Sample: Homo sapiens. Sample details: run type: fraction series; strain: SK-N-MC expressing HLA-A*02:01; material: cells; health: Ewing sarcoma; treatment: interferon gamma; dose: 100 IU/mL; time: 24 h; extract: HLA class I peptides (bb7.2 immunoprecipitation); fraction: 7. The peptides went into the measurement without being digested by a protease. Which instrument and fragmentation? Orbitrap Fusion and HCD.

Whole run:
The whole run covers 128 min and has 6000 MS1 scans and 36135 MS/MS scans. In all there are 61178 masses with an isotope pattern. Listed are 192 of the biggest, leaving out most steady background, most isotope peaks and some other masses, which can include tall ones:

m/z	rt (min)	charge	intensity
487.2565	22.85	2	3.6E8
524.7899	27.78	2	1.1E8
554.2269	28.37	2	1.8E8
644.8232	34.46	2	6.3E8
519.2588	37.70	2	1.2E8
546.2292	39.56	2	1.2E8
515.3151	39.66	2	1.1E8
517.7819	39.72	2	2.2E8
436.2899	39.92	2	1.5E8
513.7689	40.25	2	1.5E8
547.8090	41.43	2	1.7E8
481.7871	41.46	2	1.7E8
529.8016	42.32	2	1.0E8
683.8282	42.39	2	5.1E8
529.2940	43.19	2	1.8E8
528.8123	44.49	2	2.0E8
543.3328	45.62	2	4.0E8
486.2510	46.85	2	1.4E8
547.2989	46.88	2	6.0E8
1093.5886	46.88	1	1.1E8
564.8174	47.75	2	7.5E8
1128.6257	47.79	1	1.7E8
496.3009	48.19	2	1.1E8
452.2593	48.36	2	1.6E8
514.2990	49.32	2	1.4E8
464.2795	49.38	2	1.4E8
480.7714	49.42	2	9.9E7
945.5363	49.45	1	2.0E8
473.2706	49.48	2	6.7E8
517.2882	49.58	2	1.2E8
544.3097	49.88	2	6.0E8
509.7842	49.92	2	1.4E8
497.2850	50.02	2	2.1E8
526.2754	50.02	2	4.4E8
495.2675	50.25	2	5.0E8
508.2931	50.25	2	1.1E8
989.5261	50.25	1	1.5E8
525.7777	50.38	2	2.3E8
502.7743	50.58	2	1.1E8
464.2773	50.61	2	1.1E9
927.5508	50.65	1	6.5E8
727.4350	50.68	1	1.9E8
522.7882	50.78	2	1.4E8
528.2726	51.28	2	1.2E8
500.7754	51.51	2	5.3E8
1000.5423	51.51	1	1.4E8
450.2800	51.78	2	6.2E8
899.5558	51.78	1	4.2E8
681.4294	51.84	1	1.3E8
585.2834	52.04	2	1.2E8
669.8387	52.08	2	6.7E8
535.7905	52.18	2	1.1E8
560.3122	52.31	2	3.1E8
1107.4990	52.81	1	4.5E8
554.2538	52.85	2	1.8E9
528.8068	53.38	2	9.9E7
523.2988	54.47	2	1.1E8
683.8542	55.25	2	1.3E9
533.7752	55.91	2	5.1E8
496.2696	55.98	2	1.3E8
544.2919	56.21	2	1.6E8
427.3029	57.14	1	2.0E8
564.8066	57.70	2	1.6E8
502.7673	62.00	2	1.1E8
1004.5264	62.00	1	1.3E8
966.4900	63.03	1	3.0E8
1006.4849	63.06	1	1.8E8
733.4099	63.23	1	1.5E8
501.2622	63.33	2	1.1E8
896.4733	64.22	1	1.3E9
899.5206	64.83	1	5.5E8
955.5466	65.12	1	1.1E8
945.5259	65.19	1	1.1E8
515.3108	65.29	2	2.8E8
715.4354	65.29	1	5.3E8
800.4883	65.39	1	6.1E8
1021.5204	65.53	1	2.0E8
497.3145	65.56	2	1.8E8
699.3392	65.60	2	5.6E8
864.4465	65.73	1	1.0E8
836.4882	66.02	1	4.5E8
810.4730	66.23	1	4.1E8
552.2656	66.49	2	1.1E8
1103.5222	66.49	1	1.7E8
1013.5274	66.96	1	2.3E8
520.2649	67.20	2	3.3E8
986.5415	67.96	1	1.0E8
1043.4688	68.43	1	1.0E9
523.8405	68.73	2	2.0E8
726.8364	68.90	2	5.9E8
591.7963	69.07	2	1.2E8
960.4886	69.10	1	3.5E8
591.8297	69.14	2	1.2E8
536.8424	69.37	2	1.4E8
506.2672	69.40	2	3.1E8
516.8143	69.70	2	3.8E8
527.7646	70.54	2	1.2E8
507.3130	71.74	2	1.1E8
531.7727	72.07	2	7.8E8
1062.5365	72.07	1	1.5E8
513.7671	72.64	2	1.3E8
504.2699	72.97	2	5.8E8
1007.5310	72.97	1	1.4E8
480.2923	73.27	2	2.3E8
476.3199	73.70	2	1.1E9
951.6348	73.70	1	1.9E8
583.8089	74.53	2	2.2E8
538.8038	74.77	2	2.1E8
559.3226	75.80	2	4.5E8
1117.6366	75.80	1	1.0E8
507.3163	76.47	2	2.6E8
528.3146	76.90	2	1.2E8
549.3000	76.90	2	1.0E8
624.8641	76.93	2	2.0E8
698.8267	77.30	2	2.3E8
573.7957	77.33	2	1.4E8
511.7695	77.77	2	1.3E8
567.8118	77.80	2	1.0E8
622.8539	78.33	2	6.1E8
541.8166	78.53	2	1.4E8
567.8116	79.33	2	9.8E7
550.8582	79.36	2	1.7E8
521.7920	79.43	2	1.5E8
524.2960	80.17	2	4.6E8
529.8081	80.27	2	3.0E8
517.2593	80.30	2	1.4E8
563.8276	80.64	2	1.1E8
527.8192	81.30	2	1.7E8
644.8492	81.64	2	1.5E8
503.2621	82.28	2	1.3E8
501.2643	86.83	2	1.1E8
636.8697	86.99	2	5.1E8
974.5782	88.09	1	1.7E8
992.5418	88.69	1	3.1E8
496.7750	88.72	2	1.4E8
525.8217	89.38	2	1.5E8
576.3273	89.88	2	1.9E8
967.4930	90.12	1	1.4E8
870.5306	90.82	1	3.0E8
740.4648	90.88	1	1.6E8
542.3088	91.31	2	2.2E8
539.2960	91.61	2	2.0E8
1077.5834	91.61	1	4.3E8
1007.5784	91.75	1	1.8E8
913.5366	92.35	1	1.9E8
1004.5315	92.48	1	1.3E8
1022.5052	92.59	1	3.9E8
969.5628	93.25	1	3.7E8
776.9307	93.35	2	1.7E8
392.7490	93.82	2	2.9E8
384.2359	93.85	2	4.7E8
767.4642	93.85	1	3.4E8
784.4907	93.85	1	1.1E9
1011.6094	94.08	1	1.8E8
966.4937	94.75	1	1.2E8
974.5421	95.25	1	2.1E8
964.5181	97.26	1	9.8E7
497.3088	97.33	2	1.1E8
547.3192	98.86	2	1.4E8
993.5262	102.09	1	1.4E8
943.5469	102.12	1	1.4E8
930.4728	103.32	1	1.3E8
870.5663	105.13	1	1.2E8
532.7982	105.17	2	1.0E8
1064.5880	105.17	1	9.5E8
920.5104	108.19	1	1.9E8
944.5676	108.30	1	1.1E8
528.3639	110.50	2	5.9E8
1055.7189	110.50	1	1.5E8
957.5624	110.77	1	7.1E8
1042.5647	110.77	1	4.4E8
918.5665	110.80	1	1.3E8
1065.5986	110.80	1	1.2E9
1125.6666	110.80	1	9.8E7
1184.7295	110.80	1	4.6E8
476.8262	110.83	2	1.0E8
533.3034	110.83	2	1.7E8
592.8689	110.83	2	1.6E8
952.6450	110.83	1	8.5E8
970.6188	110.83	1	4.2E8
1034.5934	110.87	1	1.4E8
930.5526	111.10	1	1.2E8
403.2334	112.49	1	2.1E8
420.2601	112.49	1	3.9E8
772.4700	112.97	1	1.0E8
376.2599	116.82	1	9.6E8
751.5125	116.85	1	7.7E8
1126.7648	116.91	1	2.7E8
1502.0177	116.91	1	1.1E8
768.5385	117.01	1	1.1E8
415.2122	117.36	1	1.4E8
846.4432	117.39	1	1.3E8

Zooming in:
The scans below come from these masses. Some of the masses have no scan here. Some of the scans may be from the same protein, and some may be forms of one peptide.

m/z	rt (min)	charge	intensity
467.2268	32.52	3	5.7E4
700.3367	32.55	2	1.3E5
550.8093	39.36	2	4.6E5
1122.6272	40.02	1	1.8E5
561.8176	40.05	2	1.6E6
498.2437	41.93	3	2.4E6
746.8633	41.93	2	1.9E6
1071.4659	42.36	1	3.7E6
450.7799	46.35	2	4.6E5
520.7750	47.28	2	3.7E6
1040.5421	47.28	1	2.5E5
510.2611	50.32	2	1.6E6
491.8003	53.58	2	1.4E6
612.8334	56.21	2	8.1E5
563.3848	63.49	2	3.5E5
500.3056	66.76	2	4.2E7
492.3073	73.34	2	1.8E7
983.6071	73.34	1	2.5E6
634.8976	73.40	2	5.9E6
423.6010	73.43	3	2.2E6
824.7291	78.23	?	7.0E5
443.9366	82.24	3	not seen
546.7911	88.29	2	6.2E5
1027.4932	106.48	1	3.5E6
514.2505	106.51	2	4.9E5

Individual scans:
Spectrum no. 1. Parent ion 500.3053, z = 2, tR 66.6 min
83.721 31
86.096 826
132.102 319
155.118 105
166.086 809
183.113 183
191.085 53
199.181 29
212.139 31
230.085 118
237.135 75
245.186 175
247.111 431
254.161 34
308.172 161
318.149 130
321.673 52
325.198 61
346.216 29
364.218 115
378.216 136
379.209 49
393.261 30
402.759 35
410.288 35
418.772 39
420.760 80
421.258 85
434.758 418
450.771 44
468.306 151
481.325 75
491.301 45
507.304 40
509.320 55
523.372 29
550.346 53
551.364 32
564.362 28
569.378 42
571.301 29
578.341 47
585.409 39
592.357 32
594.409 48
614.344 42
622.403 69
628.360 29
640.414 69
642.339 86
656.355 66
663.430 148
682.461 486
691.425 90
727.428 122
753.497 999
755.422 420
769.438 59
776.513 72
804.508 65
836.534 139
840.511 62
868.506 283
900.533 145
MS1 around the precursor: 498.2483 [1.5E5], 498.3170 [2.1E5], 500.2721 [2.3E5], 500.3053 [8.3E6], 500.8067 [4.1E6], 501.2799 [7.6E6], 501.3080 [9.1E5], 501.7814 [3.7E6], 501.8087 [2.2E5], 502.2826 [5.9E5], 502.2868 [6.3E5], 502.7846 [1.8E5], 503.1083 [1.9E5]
Peak annotations: 132.102 (y1 +L), 245.186 (y2 +L), 585.409 (y5 +RAL), 682.461 (y6 +P), 753.497 (y7 +A), 900.533 (y8 +M[Oxidation]), 450.771 (y8 2+), 247.111 (b2 +VM[Oxidation]), 318.149 (b3 +A), 571.301 (b5 +PR), 642.339 (b6 +A), 321.673 (b6 2+), 755.422 (b7 +L), 378.216 (b7 2+), 868.506 (b8 +L), 434.758 (b8 2+), 836.534 (y8-CH4SO), 418.772 (y8-CH4SO 2+), 183.113 (b2-CH4SO), 507.304 (b5-CH4SO), 578.341 (b6-CH4SO), 691.425 (b7-CH4SO), 804.508 (b8-CH4SO), 614.344 (a6), 727.428 (a7), 840.511 (a8), 468.306 (p-CH4SO 2+), 491.301 (p-H2O 2+), 254.161 (internal PR), 325.198 (internal APR), 551.364 (internal PRALL), 86.096 (immonium L/I)
Potential peptides:
1) VM[Oxidation]APRALLL [99%]
Protein: HLA class I histocompatibility antigen, C alpha chain (HLA-C, P10321)

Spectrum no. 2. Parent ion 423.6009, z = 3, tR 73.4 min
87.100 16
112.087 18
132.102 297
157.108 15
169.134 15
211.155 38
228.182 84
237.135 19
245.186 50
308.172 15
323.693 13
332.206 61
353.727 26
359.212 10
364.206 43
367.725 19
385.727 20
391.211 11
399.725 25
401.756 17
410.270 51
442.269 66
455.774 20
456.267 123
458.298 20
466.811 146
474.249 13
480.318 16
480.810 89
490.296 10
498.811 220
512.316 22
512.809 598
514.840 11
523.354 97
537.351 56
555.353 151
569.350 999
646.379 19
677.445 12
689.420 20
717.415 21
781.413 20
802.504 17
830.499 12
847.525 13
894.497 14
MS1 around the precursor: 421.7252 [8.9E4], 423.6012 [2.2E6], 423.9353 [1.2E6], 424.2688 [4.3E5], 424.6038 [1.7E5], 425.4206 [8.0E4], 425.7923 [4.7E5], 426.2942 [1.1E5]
Compared with scan 1, this peptide measures about 269.18 Da heavier. Recurring here: that scan's y1 and y2. Shifted by that mass, divided by the ion's charge: that scan's b6 2+ to 456.267 (b8 2+ here), b7 2+ to 512.809 (b9 2+ here), b8 2+ to 569.350 (b10 2+ here).
Peak annotations: 132.102 (y1 +L), 245.186 (y2 +L), 474.249 (b4), 364.206 (b6 2+ +PR), 399.725 (b7 2+ +A), 456.267 (b8 2+ +L), 512.809 (b9 2+ +L), 569.350 (b10 2+ +L), 781.413 (b7-NH3), 391.211 (b7-NH3 2+), 847.525 (b8-CH4SO), 894.497 (b8-NH3), 228.182 (a2), 112.087 (immonium R-NH3)
Potential peptides:
1) RVM[Oxidation]APRALLLL [99%]
Protein: HLA class I histocompatibility antigen, C alpha chain (HLA-C, P10321)

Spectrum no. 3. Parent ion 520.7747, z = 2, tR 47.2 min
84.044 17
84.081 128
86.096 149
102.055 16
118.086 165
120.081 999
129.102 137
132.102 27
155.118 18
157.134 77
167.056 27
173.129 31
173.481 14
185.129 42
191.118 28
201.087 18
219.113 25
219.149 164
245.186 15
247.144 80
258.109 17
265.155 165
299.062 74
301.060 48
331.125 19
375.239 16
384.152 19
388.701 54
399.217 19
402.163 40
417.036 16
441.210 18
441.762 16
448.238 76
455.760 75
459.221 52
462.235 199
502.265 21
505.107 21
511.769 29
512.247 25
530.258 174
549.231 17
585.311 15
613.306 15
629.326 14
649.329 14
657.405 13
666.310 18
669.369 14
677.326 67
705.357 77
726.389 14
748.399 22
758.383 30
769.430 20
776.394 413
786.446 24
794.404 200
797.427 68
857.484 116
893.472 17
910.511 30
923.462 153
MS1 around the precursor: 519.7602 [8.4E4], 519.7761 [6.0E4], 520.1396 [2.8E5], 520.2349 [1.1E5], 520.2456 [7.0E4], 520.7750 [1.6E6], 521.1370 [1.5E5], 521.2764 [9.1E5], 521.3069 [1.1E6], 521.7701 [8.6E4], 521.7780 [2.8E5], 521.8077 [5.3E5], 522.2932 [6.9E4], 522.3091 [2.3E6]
Peak annotations: 118.086 (y1 +V), 265.155 (y2 +F), 666.310 (y7), 794.404 (y8 +K), 893.472 (y9 +V), 247.144 (b2 +FV), 375.239 (b3 +K), 705.357 (b7), 776.394 (b8 +A), 388.701 (b8 2+), 923.462 (b9 +F), 462.235 (b9 2+), 502.265 (b5-NH3), 758.383 (b8-H2O), 219.149 (a2), 748.399 (a8), 511.769 (p-H2O 2+), 191.118 (internal AF-CO), 201.087 (internal EA), 219.113 (internal AF), 258.109 (internal GEA), 331.125 (internal SGGE), 84.044 (immonium E-H2O), 84.081 (immonium K-NH3), 102.055 (immonium E), 120.081 (immonium F)
Potential peptides:
1) FVKSGGEAFV [99%]
Protein: Sorting nexin-18 (SNX18, Q96RF0)
Apparently also in the isolation window: ALAERQQLI, 2+, precursor 521.31. Ions: 132.102 (y1), 185.129 (b2), 245.186 (y2), 657.405 (y5), 669.369 (b6), 786.446 (y6), 797.427 (b7), 857.484 (y7), 910.511 (b8)

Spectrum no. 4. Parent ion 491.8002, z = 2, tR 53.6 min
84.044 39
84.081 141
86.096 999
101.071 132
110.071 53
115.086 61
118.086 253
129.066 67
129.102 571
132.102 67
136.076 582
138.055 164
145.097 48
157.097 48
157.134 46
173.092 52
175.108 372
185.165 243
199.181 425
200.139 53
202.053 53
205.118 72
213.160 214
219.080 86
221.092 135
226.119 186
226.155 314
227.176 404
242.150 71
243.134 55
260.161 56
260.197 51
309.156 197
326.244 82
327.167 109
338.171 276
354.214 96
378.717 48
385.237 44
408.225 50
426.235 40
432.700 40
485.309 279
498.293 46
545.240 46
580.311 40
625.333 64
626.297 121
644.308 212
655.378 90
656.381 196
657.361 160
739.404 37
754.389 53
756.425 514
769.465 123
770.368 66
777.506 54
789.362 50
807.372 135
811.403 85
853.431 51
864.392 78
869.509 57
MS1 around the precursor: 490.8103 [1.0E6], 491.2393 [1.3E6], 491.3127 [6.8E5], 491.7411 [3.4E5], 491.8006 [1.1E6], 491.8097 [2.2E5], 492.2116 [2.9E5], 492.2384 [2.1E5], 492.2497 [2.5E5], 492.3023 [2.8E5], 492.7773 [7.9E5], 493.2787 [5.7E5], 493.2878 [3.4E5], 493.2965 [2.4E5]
Peak annotations: 132.102 (y1 +L), 260.161 (y2 +Q), 485.309 (y4 +PK), 657.361 (y6 +GD), 756.425 (y7 +V), 378.717 (y7 2+), 869.509 (y8 +L), 227.176 (b2 +IL), 326.244 (b3 +V), 498.293 (b5 +GD), 242.150 (y2-H2O), 243.134 (y2-NH3), 739.404 (y7-NH3), 199.181 (a2), 354.214 (internal PKQ), 84.044 (immonium Q-NH3), 84.081 (immonium K-NH3), 86.096 (immonium L/I), 101.071 (immonium Q)
Potential peptides:
1) ILVGDPKQL [99%]
Protein: Probable helicase senataxin (SETX, Q7Z333) (or a close relative)
Apparently also in the isolation window: AM[Oxidation]PQTVYGV, 2+, precursor 491.24. Ions: 118.086 (y1), 175.108 (y2), 219.080 (b2), 338.171 (y3), 545.240 (b5), 644.308 (b6), 807.372 (b7), 864.392 (b8)

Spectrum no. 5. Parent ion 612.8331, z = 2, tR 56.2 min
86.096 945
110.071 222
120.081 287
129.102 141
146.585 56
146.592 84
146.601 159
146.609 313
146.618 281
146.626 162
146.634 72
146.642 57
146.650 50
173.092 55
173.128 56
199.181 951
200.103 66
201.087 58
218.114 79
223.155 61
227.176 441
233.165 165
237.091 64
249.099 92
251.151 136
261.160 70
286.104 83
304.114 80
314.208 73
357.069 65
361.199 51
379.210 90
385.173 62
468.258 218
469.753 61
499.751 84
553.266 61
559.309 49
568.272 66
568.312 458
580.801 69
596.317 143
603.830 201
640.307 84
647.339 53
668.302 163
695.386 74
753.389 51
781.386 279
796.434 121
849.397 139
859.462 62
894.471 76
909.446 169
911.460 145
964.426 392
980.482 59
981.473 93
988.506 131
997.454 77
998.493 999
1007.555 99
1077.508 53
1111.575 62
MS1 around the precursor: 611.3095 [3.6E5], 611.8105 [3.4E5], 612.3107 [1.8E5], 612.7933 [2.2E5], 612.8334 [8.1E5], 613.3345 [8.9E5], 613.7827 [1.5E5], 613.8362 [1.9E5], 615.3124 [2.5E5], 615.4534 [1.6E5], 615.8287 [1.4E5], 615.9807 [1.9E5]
Peak annotations: 218.114 (y2 +QA), 468.258 (y4 +HL), 596.317 (y5 +Q), 695.386 (y6 +V), 796.434 (y7 +T), 911.460 (y8 +D), 998.493 (y9 +S), 499.751 (y9 2+), 1111.575 (y10 +L), 227.176 (b2 +LL), 314.208 (b3 +S), 894.471 (b8), 1007.555 (b9 +L), 568.312 (b10 2+ +Q), 200.103 (y2-H2O), 201.087 (y2-NH3), 980.482 (y9-H2O), 981.473 (y9-NH3), 559.309 (b10-H2O 2+), 199.181 (a2), 603.830 (p-H2O 2+), 223.155 (internal HL-CO), 251.151 (internal HL), 286.104 (internal SDT-H2O), 304.114 (internal SDT), 379.210 (internal QHL), 86.096 (immonium L/I), 110.071 (immonium H)
Potential peptides:
1) LLSDTVQHLQA [99%]
Protein: Signal transducer and activator of transcription 6 (STAT6, P42226)
Apparently also in the isolation window: FLDSDELERT, 2+, precursor 612.79. Ions: 261.160 (b2), 647.339 (y5), 849.397 (y7), 964.426 (y8), 1077.508 (y9)

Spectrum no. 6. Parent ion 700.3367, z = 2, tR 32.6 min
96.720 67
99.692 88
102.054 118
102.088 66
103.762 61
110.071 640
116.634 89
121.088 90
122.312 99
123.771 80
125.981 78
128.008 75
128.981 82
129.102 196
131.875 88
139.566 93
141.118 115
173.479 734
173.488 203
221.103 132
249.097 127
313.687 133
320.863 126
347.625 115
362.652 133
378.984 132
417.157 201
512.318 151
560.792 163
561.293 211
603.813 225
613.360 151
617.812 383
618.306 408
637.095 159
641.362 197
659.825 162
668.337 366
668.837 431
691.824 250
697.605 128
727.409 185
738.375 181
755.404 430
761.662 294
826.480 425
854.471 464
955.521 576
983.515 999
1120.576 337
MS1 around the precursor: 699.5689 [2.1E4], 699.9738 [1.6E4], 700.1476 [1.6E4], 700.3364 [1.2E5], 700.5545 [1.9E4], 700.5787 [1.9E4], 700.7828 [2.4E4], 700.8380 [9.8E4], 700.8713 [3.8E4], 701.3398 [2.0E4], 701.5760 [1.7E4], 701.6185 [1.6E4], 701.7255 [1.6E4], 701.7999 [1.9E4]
Peak annotations: 417.157 (y3 +HNM[Oxidation]), 512.318 (b4), 641.362 (b5 +E), 755.404 (b6 +N), 854.471 (b7 +V), 983.515 (b8 +E), 1120.576 (b9 +H), 560.792 (b9 2+), 617.812 (b10 2+ +N), 738.375 (b6-NH3), 727.409 (a6), 826.480 (a7), 955.521 (a8), 668.337 (p-CH4SO 2+), 691.824 (p-NH3 2+), 102.054 (immonium E), 110.071 (immonium H), 561.293 (b9 2+ M+1), 668.837 (p-CH4SO 2+ M+1)
Potential peptides:
1) RLLEENVEHNM[Oxidation] [99%]
Protein: Probable helicase senataxin (SETX, Q7Z333)

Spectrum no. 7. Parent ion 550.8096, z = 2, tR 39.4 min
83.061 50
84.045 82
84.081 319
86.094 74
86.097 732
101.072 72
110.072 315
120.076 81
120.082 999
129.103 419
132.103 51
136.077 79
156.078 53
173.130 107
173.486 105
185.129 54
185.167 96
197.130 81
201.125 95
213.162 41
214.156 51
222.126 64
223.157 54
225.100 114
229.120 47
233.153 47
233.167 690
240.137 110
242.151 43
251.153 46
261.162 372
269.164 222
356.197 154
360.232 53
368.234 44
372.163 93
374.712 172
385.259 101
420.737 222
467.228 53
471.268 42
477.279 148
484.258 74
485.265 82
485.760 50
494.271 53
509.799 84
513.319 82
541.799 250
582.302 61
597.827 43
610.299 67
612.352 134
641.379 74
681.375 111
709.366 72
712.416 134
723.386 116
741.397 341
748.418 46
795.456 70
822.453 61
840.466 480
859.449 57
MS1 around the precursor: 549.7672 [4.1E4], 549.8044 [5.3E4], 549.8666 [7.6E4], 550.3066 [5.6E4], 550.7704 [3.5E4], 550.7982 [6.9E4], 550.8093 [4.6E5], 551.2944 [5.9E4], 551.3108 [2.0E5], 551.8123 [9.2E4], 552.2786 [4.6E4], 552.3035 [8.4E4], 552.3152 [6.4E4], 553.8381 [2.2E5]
Peak annotations: 132.103 (y1 +L), 269.164 (y2 +H), 356.197 (y3 +S), 484.258 (y4 +Q), 612.352 (y5 +K), 741.397 (y6 +E), 840.466 (y7 +V), 420.737 (y7 2+), 477.279 (y8 2+ +L), 261.162 (b2 +FL), 360.232 (b3 +V), 485.265 (b8 2+), 251.153 (y2-H2O), 467.228 (y4-NH3), 723.386 (y6-H2O), 822.453 (y7-H2O), 471.268 (b4-H2O), 233.167 (a2), 185.167 (internal LV-CO), 201.125 (internal VE-CO), 213.162 (internal LV), 225.100 (internal SH), 229.120 (internal VE), 84.045 (immonium E-H2O), 84.081 (immonium K-NH3), 86.097 (immonium L/I), 101.072 (immonium Q), 110.072 (immonium H), 120.082 (immonium F)
Potential peptides:
1) FLVEKQSHL [99%]
Protein: Protein FAM200A (FAM200A, Q8TCP9)
Apparently also in the isolation window: QLM[Oxidation]AQQPRL, 2+, precursor 550.80. Ions: 242.151 (b2), 385.259 (y3), 513.319 (y4), 641.379 (y5), 712.416 (y6), 859.449 (y7)

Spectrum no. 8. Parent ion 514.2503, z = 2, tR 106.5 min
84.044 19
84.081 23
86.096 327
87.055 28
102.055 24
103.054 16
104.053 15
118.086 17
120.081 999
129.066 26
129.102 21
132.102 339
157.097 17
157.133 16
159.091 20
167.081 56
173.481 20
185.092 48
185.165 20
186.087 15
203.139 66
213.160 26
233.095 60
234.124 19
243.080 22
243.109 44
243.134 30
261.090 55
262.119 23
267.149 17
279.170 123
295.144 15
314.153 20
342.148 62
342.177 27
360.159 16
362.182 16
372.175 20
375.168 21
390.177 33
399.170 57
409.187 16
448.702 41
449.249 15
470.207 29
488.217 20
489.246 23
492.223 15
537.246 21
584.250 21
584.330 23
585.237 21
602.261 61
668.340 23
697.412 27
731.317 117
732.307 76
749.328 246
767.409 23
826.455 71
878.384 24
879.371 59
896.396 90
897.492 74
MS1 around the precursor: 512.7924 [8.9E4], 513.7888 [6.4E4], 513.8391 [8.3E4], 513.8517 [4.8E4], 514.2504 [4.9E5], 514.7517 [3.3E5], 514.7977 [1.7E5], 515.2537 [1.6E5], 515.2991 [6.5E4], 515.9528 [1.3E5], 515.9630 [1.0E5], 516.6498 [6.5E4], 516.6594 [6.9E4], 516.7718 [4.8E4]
Peak annotations: 132.102 (y1 +L), 279.170 (y2 +F), 668.340 (y6), 767.409 (y7 +V), 261.090 (b2 +EM), 360.159 (b3 +V), 488.217 (b5 +GA), 602.261 (b6 +N), 749.328 (b7 +F), 896.396 (b8 +F), 243.080 (b2-H2O), 342.148 (b3-H2O), 399.170 (b4-H2O), 470.207 (b5-H2O), 584.250 (b6-H2O), 585.237 (b6-NH3), 731.317 (b7-H2O), 732.307 (b7-NH3), 878.384 (b8-H2O), 879.371 (b8-NH3), 102.055 (a1), 233.095 (a2), 129.066 (internal GA), 129.102 (internal VG-CO), 157.097 (internal VG), 186.087 (internal AN), 234.124 (internal NF-CO), 243.109 (internal GAN), 262.119 (internal NF), 267.149 (internal FF-CO), 295.144 (internal FF), 342.177 (internal VGAN), 390.177 (internal GANF), 409.187 (internal NFF), 84.044 (immonium E-H2O), 86.096 (immonium L/I), 87.055 (immonium N), 104.053 (immonium M), 120.081 (immonium F)
Potential peptides:
1) EMVGANFFL [99%]
Protein: Sorting nexin-18 (SNX18, Q96RF0)
Apparently also in the isolation window: VLLEELEAL, 2+, precursor 514.80. Ions: 203.139 (y2), 213.160 (b2), 584.330 (b5), 697.412 (b6), 826.455 (b7), 897.492 (b8)

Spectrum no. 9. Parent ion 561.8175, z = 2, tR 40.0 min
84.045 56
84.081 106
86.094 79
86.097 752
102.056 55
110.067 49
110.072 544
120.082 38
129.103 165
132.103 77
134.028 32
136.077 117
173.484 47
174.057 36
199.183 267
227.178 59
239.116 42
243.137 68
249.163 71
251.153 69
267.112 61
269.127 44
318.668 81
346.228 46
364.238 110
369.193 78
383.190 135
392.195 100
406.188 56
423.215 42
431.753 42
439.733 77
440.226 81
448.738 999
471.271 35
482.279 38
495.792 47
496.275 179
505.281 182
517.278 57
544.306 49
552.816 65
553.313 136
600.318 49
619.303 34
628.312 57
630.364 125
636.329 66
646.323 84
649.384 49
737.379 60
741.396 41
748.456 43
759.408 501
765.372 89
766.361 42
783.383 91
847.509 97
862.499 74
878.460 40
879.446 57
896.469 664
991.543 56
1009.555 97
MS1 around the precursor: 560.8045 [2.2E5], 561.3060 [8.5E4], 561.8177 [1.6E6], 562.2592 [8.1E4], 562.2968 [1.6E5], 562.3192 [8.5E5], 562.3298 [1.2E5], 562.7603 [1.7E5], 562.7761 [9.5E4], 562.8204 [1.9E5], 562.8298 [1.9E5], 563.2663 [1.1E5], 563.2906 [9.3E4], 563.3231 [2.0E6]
Peak annotations: 132.103 (y1 +L), 630.364 (y5), 759.408 (y6 +E), 896.469 (y7 +H), 448.738 (y7 2+), 1009.555 (y8 +L), 505.281 (y8 2+), 227.178 (b2 +LL), 364.238 (b3 +H), 649.384 (b5 +ER), 748.456 (b6 +V), 862.499 (b7 +N), 431.753 (b7 2+), 991.543 (b8 +E), 496.275 (b8 2+), 243.137 (y2-H2O), 741.396 (y6-H2O), 878.460 (y7-H2O), 879.446 (y7-NH3), 439.733 (y7-H2O 2+), 440.226 (y7-NH3 2+), 346.228 (b3-H2O), 199.183 (a2), 552.816 (p-H2O 2+), 553.313 (p-NH3 2+), 239.116 (internal HE-CO), 251.153 (internal LH), 267.112 (internal HE), 423.215 (internal HER), 84.045 (immonium E-H2O), 86.097 (immonium L/I), 102.056 (immonium E), 110.072 (immonium H)
Potential peptides:
1) LLHERVNEL [99%]
Protein: Probable helicase senataxin (SETX, Q7Z333)

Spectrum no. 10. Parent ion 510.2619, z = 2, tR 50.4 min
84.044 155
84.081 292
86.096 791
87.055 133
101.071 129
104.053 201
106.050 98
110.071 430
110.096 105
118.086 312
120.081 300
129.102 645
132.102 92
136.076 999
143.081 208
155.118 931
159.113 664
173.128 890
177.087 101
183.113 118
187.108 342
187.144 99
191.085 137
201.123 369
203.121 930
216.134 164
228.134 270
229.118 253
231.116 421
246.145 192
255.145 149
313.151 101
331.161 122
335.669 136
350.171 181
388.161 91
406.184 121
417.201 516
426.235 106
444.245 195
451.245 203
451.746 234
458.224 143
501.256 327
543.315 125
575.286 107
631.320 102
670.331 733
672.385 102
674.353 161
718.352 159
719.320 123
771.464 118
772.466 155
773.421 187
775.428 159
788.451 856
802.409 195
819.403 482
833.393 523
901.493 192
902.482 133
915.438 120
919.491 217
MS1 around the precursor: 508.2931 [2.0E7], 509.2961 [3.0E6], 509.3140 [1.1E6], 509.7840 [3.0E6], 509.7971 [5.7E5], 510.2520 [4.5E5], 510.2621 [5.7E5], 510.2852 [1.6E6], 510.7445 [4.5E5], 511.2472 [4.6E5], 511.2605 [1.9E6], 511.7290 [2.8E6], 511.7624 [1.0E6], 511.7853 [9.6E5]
Peak annotations: 118.086 (y1 +V), 255.145 (y2 +H), 631.320 (y5 +FQT), 718.352 (y6 +S), 819.403 (y7 +T), 201.123 (b2 +SL), 183.113 (b2-H2O), 173.128 (a2), 501.256 (p-H2O 2+), 84.044 (immonium Q-NH3), 86.096 (immonium L/I), 101.071 (immonium Q), 110.071 (immonium H), 120.081 (immonium F)
Potential peptides:
1) SLTSFQTHV [90%]
Protein: Zinc finger protein 440 (ZNF440, Q8IYI8)
Apparently also in the isolation window: VMDSKIVQV, 2+, precursor 509.78. Ions: 231.116 (b2), 246.145 (y2), 674.353 (b6), 773.421 (b7), 788.451 (y7), 919.491 (y8)

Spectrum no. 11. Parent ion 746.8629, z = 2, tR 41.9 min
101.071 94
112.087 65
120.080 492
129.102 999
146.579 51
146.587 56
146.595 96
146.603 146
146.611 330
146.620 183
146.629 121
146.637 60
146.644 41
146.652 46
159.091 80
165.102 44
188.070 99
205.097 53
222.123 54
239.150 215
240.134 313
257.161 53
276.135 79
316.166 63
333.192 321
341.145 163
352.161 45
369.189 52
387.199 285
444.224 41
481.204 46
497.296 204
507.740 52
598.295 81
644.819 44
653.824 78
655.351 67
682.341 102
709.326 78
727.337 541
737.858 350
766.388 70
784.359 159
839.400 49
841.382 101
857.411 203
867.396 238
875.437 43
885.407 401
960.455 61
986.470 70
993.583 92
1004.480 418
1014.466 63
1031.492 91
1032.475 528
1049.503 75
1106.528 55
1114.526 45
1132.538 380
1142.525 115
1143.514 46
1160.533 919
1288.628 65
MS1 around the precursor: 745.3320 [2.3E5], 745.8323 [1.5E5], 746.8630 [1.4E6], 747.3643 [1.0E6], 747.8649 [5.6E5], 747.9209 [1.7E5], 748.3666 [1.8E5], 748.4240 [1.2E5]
Peak annotations: 205.097 (y1 +W), 333.192 (y2 +K), 766.388 (y6), 1106.528 (y10), 682.341 (y12 2+ +TR), 387.199 (b3 +ETR), 727.337 (b7), 784.359 (b8 +G), 885.407 (b9 +T), 1032.475 (b10 +F), 1160.533 (b11 +Q), 1288.628 (b12 +K), 644.819 (b12 2+), 316.166 (y2-NH3), 444.224 (y3-NH3), 369.189 (b3-H2O), 709.326 (b7-H2O), 867.396 (b9-H2O), 1014.466 (b10-H2O), 507.740 (b10-H2O 2+), 1142.525 (b11-H2O), 1143.514 (b11-NH3), 857.411 (a9), 1004.480 (a10), 1132.538 (a11), 737.858 (p-H2O 2+), 257.161 (internal QK), 276.135 (internal FQ), 341.145 (internal PAGD), 101.071 (immonium Q), 112.087 (immonium R-NH3), 120.080 (immonium F), 159.091 (immonium W)
Potential peptides:
1) ETRPAGDGTFQKW [99%]
Protein: HLA class I histocompatibility antigen, C alpha chain (HLA-C, P10321) (or a close relative)

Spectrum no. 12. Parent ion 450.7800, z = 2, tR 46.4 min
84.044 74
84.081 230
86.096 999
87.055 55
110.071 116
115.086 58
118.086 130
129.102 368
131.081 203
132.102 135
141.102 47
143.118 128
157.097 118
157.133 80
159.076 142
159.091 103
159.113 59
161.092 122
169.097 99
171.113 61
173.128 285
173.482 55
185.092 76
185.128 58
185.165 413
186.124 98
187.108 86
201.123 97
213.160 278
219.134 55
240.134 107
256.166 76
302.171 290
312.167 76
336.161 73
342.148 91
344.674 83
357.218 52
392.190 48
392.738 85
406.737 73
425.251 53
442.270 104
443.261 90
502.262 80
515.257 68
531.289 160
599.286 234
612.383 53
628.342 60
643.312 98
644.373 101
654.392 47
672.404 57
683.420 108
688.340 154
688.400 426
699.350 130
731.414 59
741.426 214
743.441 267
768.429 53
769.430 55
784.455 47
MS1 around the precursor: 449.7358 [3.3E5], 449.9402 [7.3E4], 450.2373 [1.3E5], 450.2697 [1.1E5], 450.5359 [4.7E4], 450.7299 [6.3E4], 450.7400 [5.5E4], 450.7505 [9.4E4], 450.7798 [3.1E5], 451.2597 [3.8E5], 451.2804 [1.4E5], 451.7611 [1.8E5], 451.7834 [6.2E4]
Peak annotations: 118.086 (y1 +V), 688.400 (y7), 213.160 (b2 +VL), 357.218 (b4 +GS), 784.455 (y8-NH3), 392.738 (y8-NH3 2+), 185.165 (a2), 442.270 (p-NH3 2+), 84.044 (immonium Q-NH3), 84.081 (immonium K-NH3), 86.096 (immonium L/I)
Potential peptides:
1) VLGSGKIQV [50%]
2) something unlisted [50%]
Protein: SMC5-SMC6 complex localization factor protein 1 (SLF1, Q9BQI6), if the peptide is right

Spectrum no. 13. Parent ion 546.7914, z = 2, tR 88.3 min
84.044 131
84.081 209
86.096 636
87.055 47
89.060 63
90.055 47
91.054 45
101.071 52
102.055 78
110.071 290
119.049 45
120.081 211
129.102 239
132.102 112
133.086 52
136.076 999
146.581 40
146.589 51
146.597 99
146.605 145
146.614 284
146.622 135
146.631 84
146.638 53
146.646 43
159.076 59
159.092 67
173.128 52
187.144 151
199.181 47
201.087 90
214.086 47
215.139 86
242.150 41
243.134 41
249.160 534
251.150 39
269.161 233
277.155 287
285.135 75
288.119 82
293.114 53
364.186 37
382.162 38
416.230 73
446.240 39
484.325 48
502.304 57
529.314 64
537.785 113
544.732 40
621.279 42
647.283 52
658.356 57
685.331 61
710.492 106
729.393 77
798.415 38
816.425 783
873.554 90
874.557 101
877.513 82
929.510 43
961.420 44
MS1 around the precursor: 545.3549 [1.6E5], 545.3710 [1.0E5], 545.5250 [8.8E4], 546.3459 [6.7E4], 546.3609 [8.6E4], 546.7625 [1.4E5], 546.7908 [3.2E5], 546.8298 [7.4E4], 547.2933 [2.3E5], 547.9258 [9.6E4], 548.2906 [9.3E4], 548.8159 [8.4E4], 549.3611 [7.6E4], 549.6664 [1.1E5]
Peak annotations: 132.102 (y1 +L), 269.161 (y2 +H), 416.230 (y3 +F), 529.314 (y4 +L), 658.356 (y5 +E), 729.393 (y6 +A), 816.425 (y7 +S), 929.510 (y8 +L), 277.155 (b2 +YL), 364.186 (b3 +S), 251.150 (y2-H2O), 798.415 (y7-H2O), 249.160 (a2), 537.785 (p-H2O 2+), 159.076 (internal SA), 201.087 (internal AE), 243.134 (internal EL), 285.135 (internal FH), 288.119 (internal SAE), 84.044 (immonium E-H2O), 86.096 (immonium L/I), 102.055 (immonium E), 110.071 (immonium H), 120.081 (immonium F), 136.076 (immonium Y)
Potential peptides:
1) YLSAELFHL [99%]
Protein: Sodium/hydrogen exchanger 1 (SLC9A1, P19634)
Apparently also in the isolation window: TLLRLLYEA, 2+, precursor 546.33. Ions: 90.055 (y1), 215.139 (b2), 382.162 (y3), 484.325 (b4), 710.492 (b6), 873.554 (b7), 877.513 (y7)

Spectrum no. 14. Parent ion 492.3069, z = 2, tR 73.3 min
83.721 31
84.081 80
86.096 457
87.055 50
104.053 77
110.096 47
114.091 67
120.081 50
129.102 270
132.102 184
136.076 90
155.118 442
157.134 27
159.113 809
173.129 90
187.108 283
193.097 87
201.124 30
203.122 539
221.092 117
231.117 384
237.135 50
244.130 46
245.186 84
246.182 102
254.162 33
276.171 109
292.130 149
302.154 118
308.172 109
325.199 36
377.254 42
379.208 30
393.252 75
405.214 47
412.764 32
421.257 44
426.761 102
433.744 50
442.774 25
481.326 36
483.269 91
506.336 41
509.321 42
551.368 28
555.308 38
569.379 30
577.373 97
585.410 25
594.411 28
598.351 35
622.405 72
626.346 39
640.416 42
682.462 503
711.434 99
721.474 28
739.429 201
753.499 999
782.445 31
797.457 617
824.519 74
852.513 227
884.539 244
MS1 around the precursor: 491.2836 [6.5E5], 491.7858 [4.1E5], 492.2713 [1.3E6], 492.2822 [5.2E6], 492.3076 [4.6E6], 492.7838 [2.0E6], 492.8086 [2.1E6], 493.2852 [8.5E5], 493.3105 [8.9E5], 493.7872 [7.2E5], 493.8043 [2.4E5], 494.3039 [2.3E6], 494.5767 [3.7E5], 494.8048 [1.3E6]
Against scan 1, the neutral mass is about 16.00 Da lighter. Recurring here: that scan's y1, y2, y5, y6 and y7. Moved by the same mass: that scan's b2 to 231.117, b3 to 302.154, b5 to 555.308, b6 to 626.346, b7 to 739.429.
Peak annotations: 132.102 (y1 +L), 245.186 (y2 +L), 585.410 (y5 +RAL), 682.462 (y6 +P), 753.499 (y7 +A), 377.254 (y7 2+), 884.539 (y8 +M), 442.774 (y8 2+), 231.117 (b2 +VM), 302.154 (b3 +A), 555.308 (b5 +PR), 626.346 (b6 +A), 739.429 (b7 +L), 852.513 (b8 +L), 426.761 (b8 2+), 114.091 (y1-H2O), 203.122 (a2), 598.351 (a6), 711.434 (a7), 824.519 (a8), 254.162 (internal PR), 325.199 (internal APR), 551.368 (internal PRALL), 86.096 (immonium L/I), 104.053 (immonium M)
Potential peptides:
1) VMAPRALLL [99%]
Protein: HLA class I histocompatibility antigen, C alpha chain (HLA-C, P10321)
Apparently also in the isolation window: SVGYAIFKV, 2+, precursor 492.28. Ions: 187.108 (b2), 244.130 (b3), 246.182 (y2), 393.252 (y3), 506.336 (y4), 577.373 (y5), 797.457 (y7)

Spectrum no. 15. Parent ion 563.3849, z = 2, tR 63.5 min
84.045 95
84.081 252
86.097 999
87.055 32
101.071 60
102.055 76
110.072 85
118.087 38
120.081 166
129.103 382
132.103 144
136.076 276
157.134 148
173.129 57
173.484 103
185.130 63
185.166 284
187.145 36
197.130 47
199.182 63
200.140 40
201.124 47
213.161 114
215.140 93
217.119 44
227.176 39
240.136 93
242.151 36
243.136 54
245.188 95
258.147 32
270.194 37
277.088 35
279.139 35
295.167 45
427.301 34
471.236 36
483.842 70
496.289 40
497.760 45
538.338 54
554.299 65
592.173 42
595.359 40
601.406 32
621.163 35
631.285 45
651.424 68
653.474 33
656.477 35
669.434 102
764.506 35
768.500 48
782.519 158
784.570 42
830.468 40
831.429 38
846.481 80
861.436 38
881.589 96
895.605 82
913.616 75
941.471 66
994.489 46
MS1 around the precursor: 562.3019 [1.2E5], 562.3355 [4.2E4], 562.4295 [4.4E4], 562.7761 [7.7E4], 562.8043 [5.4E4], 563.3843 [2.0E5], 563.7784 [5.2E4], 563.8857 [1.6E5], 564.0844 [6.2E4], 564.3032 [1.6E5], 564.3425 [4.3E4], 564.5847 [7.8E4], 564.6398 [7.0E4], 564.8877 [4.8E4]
Peak annotations: 132.103 (y1 +L), 245.188 (y2 +L), 656.477 (y6), 784.570 (y7 +K), 913.616 (y8 +E), 213.161 (b2 +VL), 768.500 (b7), 881.589 (b8 +I), 227.176 (y2-H2O), 895.605 (y8-H2O), 185.166 (a2), 84.045 (immonium E-H2O), 84.081 (immonium K-NH3), 86.097 (immonium L/I), 102.055 (immonium E)
Potential peptides:
1) VLEKGKLILL [95%]
Protein: Probable helicase senataxin (SETX, Q7Z333)

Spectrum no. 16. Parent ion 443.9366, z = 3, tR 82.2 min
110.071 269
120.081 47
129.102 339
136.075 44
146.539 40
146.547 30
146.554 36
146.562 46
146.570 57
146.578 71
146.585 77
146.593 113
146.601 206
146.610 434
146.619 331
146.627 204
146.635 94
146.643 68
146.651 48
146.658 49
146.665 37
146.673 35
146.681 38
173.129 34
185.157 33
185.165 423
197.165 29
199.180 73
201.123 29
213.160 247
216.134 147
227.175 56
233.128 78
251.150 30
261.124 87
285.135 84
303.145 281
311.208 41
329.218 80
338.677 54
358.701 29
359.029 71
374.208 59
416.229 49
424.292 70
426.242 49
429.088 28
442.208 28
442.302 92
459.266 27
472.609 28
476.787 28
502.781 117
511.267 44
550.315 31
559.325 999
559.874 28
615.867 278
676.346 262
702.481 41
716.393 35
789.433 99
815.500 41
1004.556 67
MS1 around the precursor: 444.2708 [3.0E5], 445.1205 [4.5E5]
Peak annotations: 303.145 (y2 +HF), 416.229 (y3 +I), 676.346 (y5 +PY), 338.677 (y5 2+), 789.433 (y6 +L), 459.266 (y7 2+ +K), 1004.556 (y8 +S), 502.781 (y8 2+), 559.325 (y9 2+ +I), 615.867 (y10 2+ +L), 213.160 (b2 +VL), 285.135 (y2-H2O), 550.315 (y9-H2O 2+), 185.165 (a2), 173.129 (internal IS-CO), 199.180 (internal LI-CO), 201.123 (internal IS), 216.134 (internal SK), 227.175 (internal LI), 233.128 (internal PY-CO), 251.150 (internal IH), 261.124 (internal PY), 311.208 (internal ISK-H2O), 329.218 (internal ISK), 374.208 (internal LPY), 442.302 (internal LISK), 511.267 (internal PYIH), 110.071 (immonium H), 120.081 (immonium F), 136.075 (immonium Y)
Potential peptides:
1) VLISKLPYIHF [99%]
Protein: Protein DENND6A (DENND6A, Q8IWF6)

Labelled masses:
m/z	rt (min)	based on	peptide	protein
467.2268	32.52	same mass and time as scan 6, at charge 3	RLLEENVEHNM[Oxidation]	SETX
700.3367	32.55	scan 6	RLLEENVEHNM[Oxidation]	SETX
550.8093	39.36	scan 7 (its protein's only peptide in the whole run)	FLVEKQSHL	FAM200A (rests on one peptide)
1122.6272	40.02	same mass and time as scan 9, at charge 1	LLHERVNEL	SETX
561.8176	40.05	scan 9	LLHERVNEL	SETX
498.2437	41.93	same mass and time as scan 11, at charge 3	ETRPAGDGTFQKW	HLA-C (or a close relative)
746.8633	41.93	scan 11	ETRPAGDGTFQKW	HLA-C (or a close relative)
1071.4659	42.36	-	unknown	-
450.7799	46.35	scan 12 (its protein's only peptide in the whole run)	VLGSGKIQV (only a guess)	SLF1, if the peptide is right (rests on one peptide)
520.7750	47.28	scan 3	FVKSGGEAFV	SNX18
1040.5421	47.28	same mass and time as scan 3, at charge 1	FVKSGGEAFV	SNX18
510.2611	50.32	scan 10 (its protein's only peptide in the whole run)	SLTSFQTHV	ZNF440 (rests on one peptide)
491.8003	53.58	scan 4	ILVGDPKQL	SETX (or a close relative)
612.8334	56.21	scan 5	LLSDTVQHLQA	STAT6
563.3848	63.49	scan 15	VLEKGKLILL	SETX
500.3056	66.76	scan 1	VM[Oxidation]APRALLL	HLA-C
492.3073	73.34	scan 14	VMAPRALLL	HLA-C
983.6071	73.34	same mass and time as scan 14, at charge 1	VMAPRALLL	HLA-C
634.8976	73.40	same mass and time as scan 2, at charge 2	RVM[Oxidation]APRALLLL	HLA-C
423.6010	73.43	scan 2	RVM[Oxidation]APRALLLL	HLA-C
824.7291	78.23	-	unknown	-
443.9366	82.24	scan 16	VLISKLPYIHF	DENND6A
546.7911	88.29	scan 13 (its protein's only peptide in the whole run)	YLSAELFHL	SLC9A1 (rests on one peptide)
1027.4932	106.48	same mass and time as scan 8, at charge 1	EMVGANFFL	SNX18
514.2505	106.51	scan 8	EMVGANFFL	SNX18

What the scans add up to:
- Scans 1, 2, 11 and 14: 3 peptides of HLA class I histocompatibility antigen, C alpha chain (HLA-C, P10321). These scans cover residues 2-12 and 256-268 of its 366 residues. 1 of the peptides could also come from a close relative.
- Scans 3 and 8: 2 peptides of Sorting nexin-18 (SNX18, Q96RF0). These scans cover residues 235-244 and 401-409 of its 628 residues.
- Scans 4, 6, 9 and 15: 4 peptides of Probable helicase senataxin (SETX, Q7Z333). These scans cover residues 124-132, 215-224, 2203-2211 and 2235-2245 of its 2677 residues. 1 of the peptides could also come from a close relative.